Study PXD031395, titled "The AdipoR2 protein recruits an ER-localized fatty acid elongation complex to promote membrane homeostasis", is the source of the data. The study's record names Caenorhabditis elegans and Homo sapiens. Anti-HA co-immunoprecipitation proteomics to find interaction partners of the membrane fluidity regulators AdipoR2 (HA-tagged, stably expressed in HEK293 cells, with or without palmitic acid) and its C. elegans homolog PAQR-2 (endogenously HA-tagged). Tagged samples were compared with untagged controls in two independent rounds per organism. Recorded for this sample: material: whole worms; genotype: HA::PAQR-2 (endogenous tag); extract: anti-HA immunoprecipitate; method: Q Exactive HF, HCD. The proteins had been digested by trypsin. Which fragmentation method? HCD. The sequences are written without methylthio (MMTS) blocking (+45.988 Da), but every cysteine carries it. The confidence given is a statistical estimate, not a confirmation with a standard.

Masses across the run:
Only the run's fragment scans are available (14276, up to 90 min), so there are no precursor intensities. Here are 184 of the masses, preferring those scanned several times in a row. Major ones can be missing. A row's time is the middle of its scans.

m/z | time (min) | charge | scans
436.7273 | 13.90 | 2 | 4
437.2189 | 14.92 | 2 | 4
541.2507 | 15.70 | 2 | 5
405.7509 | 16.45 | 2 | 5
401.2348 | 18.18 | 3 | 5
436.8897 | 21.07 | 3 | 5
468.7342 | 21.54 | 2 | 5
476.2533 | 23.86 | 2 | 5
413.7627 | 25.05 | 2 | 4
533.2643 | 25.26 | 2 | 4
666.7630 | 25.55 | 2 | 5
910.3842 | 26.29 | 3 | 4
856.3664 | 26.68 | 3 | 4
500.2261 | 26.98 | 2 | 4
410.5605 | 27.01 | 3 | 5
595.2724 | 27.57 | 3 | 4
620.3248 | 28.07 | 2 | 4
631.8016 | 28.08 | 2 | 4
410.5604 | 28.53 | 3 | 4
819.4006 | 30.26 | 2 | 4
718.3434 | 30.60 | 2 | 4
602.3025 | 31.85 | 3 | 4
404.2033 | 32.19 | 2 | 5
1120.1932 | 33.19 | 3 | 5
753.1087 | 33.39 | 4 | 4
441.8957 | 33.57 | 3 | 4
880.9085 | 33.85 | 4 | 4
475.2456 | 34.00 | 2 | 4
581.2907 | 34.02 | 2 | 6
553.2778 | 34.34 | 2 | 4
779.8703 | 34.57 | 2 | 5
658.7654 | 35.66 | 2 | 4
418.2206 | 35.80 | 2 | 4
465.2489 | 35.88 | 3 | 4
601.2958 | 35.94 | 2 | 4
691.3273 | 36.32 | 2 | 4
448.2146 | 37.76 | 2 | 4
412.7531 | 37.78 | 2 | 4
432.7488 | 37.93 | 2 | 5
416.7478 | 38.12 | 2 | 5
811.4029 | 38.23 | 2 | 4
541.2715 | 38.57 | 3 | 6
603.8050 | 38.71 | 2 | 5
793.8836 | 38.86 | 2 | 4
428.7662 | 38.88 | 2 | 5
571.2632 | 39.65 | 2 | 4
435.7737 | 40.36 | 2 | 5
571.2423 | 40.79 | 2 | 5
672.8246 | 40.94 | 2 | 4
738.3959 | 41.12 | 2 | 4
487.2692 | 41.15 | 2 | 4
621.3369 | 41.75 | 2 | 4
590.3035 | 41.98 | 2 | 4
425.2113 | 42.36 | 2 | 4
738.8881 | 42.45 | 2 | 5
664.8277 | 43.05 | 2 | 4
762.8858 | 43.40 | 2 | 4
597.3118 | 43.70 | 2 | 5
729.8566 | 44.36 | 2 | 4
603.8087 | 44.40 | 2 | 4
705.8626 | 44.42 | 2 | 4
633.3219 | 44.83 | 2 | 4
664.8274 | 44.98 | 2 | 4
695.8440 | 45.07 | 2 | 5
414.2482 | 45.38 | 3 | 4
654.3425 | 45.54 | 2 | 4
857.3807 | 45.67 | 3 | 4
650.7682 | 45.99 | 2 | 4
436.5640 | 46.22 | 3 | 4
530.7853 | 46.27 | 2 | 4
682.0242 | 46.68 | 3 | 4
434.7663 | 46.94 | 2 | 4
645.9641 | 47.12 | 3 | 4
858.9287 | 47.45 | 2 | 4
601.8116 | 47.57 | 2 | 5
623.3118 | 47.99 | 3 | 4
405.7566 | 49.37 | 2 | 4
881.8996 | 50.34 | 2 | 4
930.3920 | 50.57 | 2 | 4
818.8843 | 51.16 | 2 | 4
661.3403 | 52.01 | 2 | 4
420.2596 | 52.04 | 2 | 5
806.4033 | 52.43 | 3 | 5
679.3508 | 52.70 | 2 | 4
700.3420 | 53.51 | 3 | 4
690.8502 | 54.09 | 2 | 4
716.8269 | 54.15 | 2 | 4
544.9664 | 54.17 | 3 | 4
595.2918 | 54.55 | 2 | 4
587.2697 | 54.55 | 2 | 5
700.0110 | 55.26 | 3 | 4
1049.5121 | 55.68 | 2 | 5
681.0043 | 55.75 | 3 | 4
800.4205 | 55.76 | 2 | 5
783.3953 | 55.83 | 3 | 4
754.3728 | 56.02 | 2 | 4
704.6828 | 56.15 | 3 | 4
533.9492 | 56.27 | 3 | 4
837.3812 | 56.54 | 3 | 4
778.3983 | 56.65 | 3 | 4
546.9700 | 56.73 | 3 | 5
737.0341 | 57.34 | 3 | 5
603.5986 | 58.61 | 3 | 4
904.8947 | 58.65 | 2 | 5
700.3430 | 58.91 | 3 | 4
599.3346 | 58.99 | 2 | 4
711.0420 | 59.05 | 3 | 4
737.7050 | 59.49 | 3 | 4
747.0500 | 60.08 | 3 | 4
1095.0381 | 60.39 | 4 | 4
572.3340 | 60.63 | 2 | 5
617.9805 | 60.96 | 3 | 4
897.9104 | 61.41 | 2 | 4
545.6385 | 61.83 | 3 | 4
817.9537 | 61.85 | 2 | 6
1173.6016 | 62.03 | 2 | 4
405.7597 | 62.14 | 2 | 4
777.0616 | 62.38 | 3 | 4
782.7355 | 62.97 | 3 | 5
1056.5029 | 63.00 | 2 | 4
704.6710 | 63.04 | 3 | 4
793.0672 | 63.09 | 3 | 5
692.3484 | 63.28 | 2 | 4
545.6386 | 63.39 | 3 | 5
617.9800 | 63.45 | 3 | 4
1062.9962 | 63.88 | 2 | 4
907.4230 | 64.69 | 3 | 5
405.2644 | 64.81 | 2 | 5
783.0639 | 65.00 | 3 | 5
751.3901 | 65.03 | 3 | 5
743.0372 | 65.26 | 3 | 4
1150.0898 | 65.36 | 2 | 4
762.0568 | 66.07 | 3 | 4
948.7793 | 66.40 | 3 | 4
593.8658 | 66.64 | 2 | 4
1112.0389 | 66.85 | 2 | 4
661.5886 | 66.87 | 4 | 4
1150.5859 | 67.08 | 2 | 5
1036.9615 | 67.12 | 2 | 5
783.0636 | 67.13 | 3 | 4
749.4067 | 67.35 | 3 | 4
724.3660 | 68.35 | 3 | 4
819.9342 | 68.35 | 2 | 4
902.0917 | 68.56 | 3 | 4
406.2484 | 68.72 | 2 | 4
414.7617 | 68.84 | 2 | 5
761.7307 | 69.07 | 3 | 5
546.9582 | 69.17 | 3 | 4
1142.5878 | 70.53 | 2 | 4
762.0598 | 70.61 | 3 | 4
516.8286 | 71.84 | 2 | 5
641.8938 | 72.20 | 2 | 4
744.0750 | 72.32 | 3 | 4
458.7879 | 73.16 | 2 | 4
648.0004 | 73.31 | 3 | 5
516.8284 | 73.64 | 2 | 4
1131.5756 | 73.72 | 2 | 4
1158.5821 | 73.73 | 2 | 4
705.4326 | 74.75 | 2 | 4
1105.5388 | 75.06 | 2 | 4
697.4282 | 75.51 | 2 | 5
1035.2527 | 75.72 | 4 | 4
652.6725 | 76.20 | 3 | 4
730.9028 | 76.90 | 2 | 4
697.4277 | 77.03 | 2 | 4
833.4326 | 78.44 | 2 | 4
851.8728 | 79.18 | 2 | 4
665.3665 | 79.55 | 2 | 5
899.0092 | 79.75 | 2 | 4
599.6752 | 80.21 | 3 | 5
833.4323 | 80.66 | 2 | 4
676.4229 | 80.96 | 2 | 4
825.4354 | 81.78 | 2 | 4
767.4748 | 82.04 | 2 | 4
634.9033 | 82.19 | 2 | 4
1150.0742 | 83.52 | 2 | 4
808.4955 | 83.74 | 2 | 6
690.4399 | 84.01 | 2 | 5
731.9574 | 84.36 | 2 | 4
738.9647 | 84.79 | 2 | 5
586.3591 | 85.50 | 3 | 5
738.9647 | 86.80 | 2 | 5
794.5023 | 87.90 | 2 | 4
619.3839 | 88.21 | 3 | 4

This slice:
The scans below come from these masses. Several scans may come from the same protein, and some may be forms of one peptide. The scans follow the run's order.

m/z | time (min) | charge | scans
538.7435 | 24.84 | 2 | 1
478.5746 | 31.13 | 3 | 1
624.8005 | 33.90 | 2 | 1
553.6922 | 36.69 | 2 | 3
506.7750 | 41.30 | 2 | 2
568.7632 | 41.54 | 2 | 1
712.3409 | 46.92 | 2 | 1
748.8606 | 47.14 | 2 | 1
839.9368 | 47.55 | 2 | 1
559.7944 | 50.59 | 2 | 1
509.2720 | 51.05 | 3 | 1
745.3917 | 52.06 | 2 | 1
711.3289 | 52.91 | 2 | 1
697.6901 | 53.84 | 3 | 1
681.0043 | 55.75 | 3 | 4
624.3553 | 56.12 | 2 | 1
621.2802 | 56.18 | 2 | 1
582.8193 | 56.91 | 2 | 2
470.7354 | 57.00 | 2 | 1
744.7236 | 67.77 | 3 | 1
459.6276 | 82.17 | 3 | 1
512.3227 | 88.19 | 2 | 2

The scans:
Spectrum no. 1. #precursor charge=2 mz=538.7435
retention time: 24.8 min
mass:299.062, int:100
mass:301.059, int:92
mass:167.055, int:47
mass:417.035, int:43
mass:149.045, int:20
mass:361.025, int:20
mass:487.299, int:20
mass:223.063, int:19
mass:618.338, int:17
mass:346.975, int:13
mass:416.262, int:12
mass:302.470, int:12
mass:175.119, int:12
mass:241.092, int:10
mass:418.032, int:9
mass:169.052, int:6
Explained peaks:
487.299 → y4
618.338 → y5
416.262 → y3
175.119 → y1
Candidate: DNNDMALQR
ID confidence: 90%
Other contenders: nothing close

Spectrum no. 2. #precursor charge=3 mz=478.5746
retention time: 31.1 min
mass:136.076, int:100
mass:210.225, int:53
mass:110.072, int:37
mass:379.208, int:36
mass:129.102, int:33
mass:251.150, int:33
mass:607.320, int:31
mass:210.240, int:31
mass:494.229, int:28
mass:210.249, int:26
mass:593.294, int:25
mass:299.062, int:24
Explained peaks:
136.076 → imm. Y
110.072 → imm. H
379.208 → b3
129.102 → y1-H2O
251.150 → b2
607.320 → b5
494.229 → y4
593.294 → y5
Candidate: LHQVEYAVEAM[+15.9949]K
ID confidence: 90%
Other contenders: nothing close

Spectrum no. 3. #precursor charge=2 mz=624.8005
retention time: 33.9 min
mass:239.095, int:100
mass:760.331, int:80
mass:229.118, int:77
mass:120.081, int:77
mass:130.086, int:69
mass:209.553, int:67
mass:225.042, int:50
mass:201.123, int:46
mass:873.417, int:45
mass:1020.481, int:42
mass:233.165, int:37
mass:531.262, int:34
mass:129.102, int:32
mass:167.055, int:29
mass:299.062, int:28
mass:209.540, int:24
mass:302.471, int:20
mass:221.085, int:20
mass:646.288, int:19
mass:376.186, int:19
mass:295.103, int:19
Explained peaks:
760.331 → y6
229.118 → b2
120.081 → imm. F
201.123 → a2
873.417 → y7
1020.481 → y8
531.262 → y4
646.288 → y5
376.186 → b3
Candidate: VEFINDQNNR
ID confidence: 99%
Other contenders: nothing close

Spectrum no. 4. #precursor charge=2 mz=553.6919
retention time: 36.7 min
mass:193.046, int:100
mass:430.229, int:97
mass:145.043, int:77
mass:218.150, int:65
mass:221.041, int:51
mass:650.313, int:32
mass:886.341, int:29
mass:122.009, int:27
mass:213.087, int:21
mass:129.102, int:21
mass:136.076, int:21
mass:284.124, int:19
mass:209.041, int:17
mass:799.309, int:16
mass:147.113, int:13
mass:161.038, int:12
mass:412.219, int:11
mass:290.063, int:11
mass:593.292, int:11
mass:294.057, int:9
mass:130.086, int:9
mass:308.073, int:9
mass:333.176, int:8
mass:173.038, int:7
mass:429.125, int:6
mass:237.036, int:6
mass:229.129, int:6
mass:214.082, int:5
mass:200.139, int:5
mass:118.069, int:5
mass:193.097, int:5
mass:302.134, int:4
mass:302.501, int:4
Explained peaks:
193.046 → a2
430.229 → y4
218.150 → y2
221.041 → b2
650.313 → y6
886.341 → y8
122.009 → a1
213.087 → PD internal
129.102 → y1-H2O
136.076 → imm. Y
284.124 → PDA internal
209.041 → SC-CO internal
799.309 → y7
147.113 → y1
412.219 → y4-H2O
290.063 → b3-H2O
593.292 → y5
294.057 → SCG internal
130.086 → y1-NH3
308.073 → b3
333.176 → y3
237.036 → SC internal
200.139 → y2-H2O
Candidate: CASCGYPDAK
ID confidence: 99%
Other contenders: nothing close

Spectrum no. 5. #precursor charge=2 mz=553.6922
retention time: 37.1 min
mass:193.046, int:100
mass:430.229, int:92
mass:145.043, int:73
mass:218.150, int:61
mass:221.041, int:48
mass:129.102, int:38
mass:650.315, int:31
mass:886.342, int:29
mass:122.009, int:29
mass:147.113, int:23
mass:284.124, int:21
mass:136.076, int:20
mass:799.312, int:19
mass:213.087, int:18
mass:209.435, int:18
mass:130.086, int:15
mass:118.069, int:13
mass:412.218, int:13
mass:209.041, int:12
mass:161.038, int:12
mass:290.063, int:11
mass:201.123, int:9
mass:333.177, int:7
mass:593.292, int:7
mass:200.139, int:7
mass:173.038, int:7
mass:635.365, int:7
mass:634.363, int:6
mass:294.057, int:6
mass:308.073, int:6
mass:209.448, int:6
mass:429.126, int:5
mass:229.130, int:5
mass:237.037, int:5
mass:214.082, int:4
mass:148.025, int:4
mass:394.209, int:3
Same precursor as scan 4 and at about the same time. The peaks in common include that scan's y1, y2, y3, y4, y5, y6, y7 and y8.
Explained peaks:
193.046 → a2
430.229 → y4
218.150 → y2
221.041 → b2
129.102 → y1-H2O
650.315 → y6
886.342 → y8
122.009 → a1
147.113 → y1
284.124 → PDA internal
136.076 → imm. Y
799.312 → y7
213.087 → PD internal
130.086 → y1-NH3
412.218 → y4-H2O
209.041 → SC-CO internal
290.063 → b3-H2O
201.123 → y2-NH3
333.177 → y3
593.292 → y5
200.139 → y2-H2O
294.057 → SCG internal
308.073 → b3
237.037 → SC internal
Candidate: CASCGYPDAK
ID confidence: 99%
Other contenders: nothing close

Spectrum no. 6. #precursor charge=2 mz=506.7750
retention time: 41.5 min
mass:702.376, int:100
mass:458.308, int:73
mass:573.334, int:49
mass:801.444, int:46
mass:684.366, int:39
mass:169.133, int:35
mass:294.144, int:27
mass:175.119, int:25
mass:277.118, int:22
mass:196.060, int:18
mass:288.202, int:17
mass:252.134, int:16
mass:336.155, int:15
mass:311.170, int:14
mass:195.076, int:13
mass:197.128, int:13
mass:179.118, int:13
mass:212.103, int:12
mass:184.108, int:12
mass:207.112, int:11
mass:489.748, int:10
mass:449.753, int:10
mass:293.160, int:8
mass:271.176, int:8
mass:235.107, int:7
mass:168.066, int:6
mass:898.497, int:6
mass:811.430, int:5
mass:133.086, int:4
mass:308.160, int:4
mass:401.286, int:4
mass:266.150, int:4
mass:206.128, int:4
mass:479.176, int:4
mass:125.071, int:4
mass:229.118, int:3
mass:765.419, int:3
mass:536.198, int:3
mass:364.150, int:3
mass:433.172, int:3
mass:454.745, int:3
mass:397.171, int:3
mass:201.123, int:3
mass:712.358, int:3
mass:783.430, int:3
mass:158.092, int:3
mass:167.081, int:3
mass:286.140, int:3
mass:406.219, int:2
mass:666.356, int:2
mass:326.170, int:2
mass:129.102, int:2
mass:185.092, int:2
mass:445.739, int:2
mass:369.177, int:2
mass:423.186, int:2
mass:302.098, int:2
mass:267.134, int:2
Explained peaks:
702.376 → y6
458.308 → y4
573.334 → y5
801.444 → y7
684.366 → y6-H2O
169.133 → PV-CO internal
294.144 → b3-NH3
175.119 → y1
288.202 → y2
311.170 → b3
195.076 → b2-NH3
197.128 → PV internal
212.103 → b2
184.108 → a2
449.753 → y8^2
293.160 → b3-H2O
271.176 → y2-NH3
898.497 → y8
308.160 → PVE-H2O internal
401.286 → y3
229.118 → VE internal
201.123 → VE-CO internal
783.430 → y7-H2O
158.092 → y1-NH3
286.140 → DGI internal
326.170 → PVE internal
423.186 → b4-NH3
302.098 → EDG internal
Candidate: NPVEDGILR
ID confidence: 99%
Other contenders: nothing close

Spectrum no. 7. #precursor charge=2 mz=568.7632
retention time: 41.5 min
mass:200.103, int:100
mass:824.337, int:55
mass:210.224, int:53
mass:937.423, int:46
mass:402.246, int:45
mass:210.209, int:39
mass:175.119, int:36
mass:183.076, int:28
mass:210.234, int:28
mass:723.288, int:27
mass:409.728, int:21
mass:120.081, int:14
Explained peaks:
200.103 → b2
824.337 → y8
937.423 → y9
402.246 → y4
175.119 → y1
183.076 → b2-NH3
723.288 → y7
Candidate: AQITCGN[+0.9840]GGIR
ID confidence: 98%
Other contenders: nothing close

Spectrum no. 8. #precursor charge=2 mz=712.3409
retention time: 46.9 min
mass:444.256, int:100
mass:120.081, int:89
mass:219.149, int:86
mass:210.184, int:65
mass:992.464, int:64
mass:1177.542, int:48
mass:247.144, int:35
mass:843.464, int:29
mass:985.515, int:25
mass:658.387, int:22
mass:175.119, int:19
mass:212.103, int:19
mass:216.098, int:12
Explained peaks:
444.256 → y4
120.081 → imm. F
219.149 → a2
992.464 → y9
1177.542 → y11
247.144 → b2
843.464 → y8
658.387 → y6
175.119 → y1
Candidate: FVGQCGQTIPATR
ID confidence: 99%
Other contenders: nothing close

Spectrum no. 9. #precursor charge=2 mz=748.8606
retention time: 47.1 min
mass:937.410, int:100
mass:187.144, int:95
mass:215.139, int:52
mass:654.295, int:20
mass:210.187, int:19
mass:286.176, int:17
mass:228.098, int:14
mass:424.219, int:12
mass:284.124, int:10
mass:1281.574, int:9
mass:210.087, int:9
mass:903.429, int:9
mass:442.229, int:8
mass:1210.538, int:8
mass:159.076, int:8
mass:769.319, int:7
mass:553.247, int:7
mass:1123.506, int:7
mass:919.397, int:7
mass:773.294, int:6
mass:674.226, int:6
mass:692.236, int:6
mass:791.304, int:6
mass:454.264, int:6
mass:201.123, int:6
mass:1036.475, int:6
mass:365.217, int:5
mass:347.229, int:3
Explained peaks:
937.410 → y9
187.144 → a2
215.139 → b2
654.295 → y6
286.176 → b3
284.124 → PAD internal
1281.574 → y13
442.229 → b5-H2O
1210.538 → y12
159.076 → AS internal
769.319 → y7
553.247 → y5
1123.506 → y11
919.397 → y9-H2O
201.123 → TV internal
1036.475 → y10
347.229 → y3
Candidate: TLASSVPADTGCTVK via the M+1 peak
ID confidence: 99%
Other contenders: nothing close

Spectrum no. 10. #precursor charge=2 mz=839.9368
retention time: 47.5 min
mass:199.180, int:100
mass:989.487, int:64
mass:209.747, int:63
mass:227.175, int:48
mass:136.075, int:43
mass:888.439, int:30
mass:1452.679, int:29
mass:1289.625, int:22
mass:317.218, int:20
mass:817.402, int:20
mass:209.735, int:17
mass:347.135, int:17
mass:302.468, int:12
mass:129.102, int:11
Explained peaks:
199.180 → a2
989.487 → y10
227.175 → b2
136.075 → imm. Y
888.439 → y9
1452.679 → y15
1289.625 → y14
317.218 → y3
817.402 → y8
129.102 → y1-H2O
Candidate: IIYGGSVTADNAAELGK
ID confidence: 90%
Other contenders: nothing close

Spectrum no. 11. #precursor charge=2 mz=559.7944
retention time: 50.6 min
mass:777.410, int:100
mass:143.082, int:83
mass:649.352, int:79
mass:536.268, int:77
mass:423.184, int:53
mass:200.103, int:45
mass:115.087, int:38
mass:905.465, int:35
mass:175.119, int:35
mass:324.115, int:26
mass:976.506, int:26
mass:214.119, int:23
Explained peaks:
777.410 → y6
143.082 → b2
649.352 → y5
536.268 → y4
423.184 → y3
200.103 → AQ internal
115.087 → a2
905.465 → y7
175.119 → y1
324.115 → y2
976.506 → y8
214.119 → b3
Candidate: AAAQQIIVCR
ID confidence: 99%
Other contenders: nothing close

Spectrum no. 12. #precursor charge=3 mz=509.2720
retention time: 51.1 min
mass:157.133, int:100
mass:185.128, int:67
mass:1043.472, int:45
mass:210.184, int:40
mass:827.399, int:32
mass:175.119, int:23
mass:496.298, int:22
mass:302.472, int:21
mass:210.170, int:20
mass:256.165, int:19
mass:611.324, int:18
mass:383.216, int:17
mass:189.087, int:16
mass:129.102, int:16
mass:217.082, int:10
Explained peaks:
157.133 → a2
185.128 → b2
1043.472 → y9
827.399 → y7
175.119 → y1
496.298 → y4
256.165 → AIA internal
611.324 → y5
383.216 → y3
189.087 → SE-CO internal
217.082 → SE internal
Candidate: LAIALSESEDLAHR via the M+1 peak
ID confidence: 99%
Other contenders: nothing close

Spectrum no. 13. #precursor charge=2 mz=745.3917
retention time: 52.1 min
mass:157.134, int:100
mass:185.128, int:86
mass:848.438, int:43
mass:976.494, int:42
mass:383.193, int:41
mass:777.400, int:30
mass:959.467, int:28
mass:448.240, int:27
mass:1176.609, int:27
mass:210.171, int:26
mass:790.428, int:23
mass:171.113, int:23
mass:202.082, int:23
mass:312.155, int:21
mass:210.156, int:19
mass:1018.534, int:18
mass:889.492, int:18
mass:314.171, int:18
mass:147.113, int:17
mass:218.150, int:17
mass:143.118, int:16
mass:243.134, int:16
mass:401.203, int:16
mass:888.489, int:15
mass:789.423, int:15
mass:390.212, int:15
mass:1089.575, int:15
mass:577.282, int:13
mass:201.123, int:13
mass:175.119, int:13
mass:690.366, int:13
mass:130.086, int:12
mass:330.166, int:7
Explained peaks:
157.134 → a2
185.128 → b2
848.438 → y8
976.494 → y9
383.193 → b4-H2O
777.400 → y7
959.467 → y9-NH3
448.240 → y4
1176.609 → y11
314.171 → b3
147.113 → y1
218.150 → y2
243.134 → LE internal
401.203 → b4
1089.575 → y10
577.282 → y5
201.123 → y2-NH3
690.366 → y6
130.086 → y1-NH3
330.166 → y3-NH3
Candidate: ALESIQASLETEAK
ID confidence: 99%
Other contenders: nothing close

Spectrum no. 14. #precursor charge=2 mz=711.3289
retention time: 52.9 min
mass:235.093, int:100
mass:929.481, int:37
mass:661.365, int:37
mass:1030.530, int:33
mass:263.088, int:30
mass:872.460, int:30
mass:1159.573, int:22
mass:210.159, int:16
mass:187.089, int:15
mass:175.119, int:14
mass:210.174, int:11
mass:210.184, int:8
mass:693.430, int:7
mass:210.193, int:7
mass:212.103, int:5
Explained peaks:
235.093 → a2
929.481 → y8
661.365 → y5
1030.530 → y9
263.088 → b2
872.460 → y7
1159.573 → y10
175.119 → y1
212.103 → PN internal
Candidate: CIETGPNPEFIR
ID confidence: 99%
Other contenders: nothing close

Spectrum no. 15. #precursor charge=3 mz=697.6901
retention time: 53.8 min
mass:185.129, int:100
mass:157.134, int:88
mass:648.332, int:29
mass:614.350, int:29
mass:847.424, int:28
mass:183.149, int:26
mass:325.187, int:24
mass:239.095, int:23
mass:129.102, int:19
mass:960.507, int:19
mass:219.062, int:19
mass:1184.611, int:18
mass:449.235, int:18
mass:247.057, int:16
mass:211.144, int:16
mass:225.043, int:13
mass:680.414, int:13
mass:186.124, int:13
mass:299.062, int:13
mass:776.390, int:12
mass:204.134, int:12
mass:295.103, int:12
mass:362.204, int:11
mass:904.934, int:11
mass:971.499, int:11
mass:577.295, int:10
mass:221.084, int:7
Explained peaks:
185.129 → b2
157.134 → a2
648.332 → y7
847.424 → y9
129.102 → y1-H2O
960.507 → y10
219.062 → PC-CO internal
449.235 → y5
247.057 → PC internal
186.124 → y2-H2O
776.390 → y8
204.134 → y2
362.204 → y4
577.295 → y6
Candidate: AIVPCTTGKDVIAQAQSGTGK
ID confidence: 90%
Other contenders: nothing close

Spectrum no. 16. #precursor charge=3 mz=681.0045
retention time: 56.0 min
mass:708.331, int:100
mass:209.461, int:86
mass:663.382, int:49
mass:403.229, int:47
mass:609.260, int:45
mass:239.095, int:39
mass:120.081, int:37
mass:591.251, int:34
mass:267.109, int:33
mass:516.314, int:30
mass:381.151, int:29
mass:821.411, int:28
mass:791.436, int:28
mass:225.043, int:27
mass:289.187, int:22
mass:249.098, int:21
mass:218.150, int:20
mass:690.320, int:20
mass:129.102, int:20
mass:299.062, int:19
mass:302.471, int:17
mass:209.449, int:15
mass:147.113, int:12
Explained peaks: none
Candidate: unidentified

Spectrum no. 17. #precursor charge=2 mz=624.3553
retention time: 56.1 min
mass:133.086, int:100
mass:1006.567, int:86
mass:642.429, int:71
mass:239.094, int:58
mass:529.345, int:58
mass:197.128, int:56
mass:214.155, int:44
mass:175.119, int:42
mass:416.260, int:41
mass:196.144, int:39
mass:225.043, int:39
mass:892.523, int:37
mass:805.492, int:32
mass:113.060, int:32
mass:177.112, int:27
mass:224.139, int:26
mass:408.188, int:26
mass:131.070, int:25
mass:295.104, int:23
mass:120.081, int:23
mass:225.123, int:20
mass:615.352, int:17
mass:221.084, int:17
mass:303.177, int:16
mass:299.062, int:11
Explained peaks:
1006.567 → y8
642.429 → y5
529.345 → y4
214.155 → a2
175.119 → y1
416.260 → y3
892.523 → y7
805.492 → y6
224.139 → b2-H2O
225.123 → b2-NH3
615.352 → precursor-H2O^2
303.177 → y2
Candidate: QLNSYIILQR
ID confidence: 90%
Other contenders: nothing close

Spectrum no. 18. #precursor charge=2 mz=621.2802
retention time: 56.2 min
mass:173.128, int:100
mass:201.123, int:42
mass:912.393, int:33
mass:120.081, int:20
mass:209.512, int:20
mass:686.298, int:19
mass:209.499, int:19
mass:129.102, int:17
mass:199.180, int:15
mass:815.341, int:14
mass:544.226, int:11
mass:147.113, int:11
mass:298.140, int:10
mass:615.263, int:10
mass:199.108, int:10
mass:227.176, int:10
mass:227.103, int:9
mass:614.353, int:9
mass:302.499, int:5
Explained peaks:
173.128 → a2
201.123 → b2
912.393 → y8
120.081 → imm. F
686.298 → y6
129.102 → y1-H2O
815.341 → y7
544.226 → y4
147.113 → y1
298.140 → PEA internal
615.263 → y5
199.108 → EP-CO internal
227.103 → EP internal
Candidate: SLEPEAACTFK
ID confidence: 99%
Other contenders: nothing close

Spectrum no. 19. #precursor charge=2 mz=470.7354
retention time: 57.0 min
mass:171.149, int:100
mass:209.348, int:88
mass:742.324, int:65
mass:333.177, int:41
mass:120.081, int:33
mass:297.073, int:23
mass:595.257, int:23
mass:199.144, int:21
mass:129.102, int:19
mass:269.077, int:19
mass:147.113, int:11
Explained peaks:
171.149 → a2
742.324 → y6
333.177 → y3
120.081 → imm. F
297.073 → FC internal
595.257 → y5
199.144 → b2
129.102 → y1-H2O
269.077 → FC-CO internal
147.113 → y1
Candidate: VVFCIGEK
ID confidence: 99%
Other contenders: nothing close

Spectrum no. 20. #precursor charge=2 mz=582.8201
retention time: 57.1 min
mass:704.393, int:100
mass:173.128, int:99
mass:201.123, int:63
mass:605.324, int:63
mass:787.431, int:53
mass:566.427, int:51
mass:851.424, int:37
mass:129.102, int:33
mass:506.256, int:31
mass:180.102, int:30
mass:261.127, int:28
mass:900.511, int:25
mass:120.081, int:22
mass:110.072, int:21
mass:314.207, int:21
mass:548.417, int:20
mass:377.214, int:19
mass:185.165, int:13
Explained peaks:
704.393 → y6
173.128 → a2
201.123 → b2
605.324 → y5
787.431 → y7-CH4SO
851.424 → y7
506.256 → y4
261.127 → LM[+15.9949] internal
900.511 → y8-CH4SO
314.207 → b3
377.214 → y3
Candidate: SLLM[+15.9949]VVETTR
ID confidence: 99%
Other contenders: nothing close

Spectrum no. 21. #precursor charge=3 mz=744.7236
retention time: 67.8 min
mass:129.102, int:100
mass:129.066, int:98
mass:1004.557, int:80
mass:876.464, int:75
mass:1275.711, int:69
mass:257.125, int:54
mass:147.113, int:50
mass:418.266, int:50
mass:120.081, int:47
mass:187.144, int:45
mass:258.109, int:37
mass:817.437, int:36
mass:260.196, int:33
Explained peaks:
129.102 → y1-H2O
129.066 → b2
1004.557 → y9
876.464 → y8
1275.711 → y12
257.125 → b3
147.113 → y1
418.266 → y4
258.109 → QE internal
260.196 → y2
Candidate: GAQETIDELSAIKLETDASLK
ID confidence: 90%
Other contenders: nothing close

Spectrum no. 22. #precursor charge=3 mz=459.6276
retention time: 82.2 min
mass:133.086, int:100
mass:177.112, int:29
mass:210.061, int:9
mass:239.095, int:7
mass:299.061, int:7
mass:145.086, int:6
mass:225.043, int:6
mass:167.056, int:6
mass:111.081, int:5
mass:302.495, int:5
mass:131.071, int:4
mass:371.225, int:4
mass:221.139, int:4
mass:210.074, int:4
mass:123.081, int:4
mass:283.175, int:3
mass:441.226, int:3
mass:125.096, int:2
Explained peaks: none
Candidate: none found

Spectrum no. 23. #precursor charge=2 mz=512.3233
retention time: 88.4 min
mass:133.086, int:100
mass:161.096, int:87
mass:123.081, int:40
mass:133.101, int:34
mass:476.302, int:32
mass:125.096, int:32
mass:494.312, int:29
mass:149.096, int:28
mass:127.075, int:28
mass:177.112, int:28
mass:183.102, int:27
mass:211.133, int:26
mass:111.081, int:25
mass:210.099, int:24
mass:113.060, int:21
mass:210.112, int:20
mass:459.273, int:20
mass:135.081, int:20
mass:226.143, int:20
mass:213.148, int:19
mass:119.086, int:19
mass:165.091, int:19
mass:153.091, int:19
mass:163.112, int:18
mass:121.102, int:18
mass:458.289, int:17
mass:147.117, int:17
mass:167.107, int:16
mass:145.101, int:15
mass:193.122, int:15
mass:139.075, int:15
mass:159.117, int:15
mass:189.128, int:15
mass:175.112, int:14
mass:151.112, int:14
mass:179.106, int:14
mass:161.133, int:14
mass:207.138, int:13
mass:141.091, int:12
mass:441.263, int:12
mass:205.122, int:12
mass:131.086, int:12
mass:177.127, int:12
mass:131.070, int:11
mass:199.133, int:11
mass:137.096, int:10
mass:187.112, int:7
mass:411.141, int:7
Explained peaks: none
Candidate: no reliable match

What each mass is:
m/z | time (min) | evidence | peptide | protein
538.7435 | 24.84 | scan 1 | DNNDMALQR | irg-7
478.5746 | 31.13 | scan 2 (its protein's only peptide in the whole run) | LHQVEYAVEAM[+15.9949]K | pas-6 (rests on one peptide)
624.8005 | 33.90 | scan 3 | VEFINDQNNR | rps-28
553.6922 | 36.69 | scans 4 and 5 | CASCGYPDAK | rpl-37.1
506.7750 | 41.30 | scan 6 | NPVEDGILR | rpl-22
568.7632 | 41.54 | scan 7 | AQITCGN[+0.9840]GGIR | irg-7
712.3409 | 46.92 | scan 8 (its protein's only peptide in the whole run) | FVGQCGQTIPATR | DUF19 domain-containing protein (Q22562) (rests on one peptide)
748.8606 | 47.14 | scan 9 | TLASSVPADTGCTVK via the M+1 peak | irg-7
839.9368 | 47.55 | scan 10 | IIYGGSVTADNAAELGK | tpi-1
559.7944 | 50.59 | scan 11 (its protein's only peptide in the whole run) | AAAQQIIVCR | fkb-6 (rests on one peptide)
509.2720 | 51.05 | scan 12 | LAIALSESEDLAHR via the M+1 peak | myo-1
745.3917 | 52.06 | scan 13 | ALESIQASLETEAK | myo-1
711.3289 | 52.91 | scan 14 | CIETGPNPEFIR | irg-7
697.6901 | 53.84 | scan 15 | AIVPCTTGKDVIAQAQSGTGK | inf-1
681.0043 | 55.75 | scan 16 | not assigned | -
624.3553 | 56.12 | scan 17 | QLNSYIILQR | myo-1
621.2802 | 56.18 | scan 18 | SLEPEAACTFK | irg-7
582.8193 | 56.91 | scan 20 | SLLM[+15.9949]VVETTR | irg-7
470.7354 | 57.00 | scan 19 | VVFCIGEK | tpi-1
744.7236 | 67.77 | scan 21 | GAQETIDELSAIKLETDASLK | myo-1
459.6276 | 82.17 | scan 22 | not assigned | -
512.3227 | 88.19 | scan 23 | not assigned | -

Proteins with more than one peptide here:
- Scans 1, 7, 9, 14, 18 and 20: 6 peptides of Protein irg-7 (irg-7, A0A131MBU3, Caenorhabditis elegans). These scans cover residues 691-701, 817-825, 900-911, 985-999, 1477-1487 and 1551-1560 of its 2217 residues.
- Scans 10 and 19: 2 peptides of Triosephosphate isomerase (tpi-1, Q10657, Caenorhabditis elegans). These scans cover residues 122-129 and 205-221 of its 247 residues.
- Scans 12, 13, 17 and 21: 4 peptides of Myosin-1 (myo-1, P02567, Caenorhabditis elegans). These scans cover residues 814-823, 1068-1088, 1600-1613 and 1685-1698 of its 1938 residues.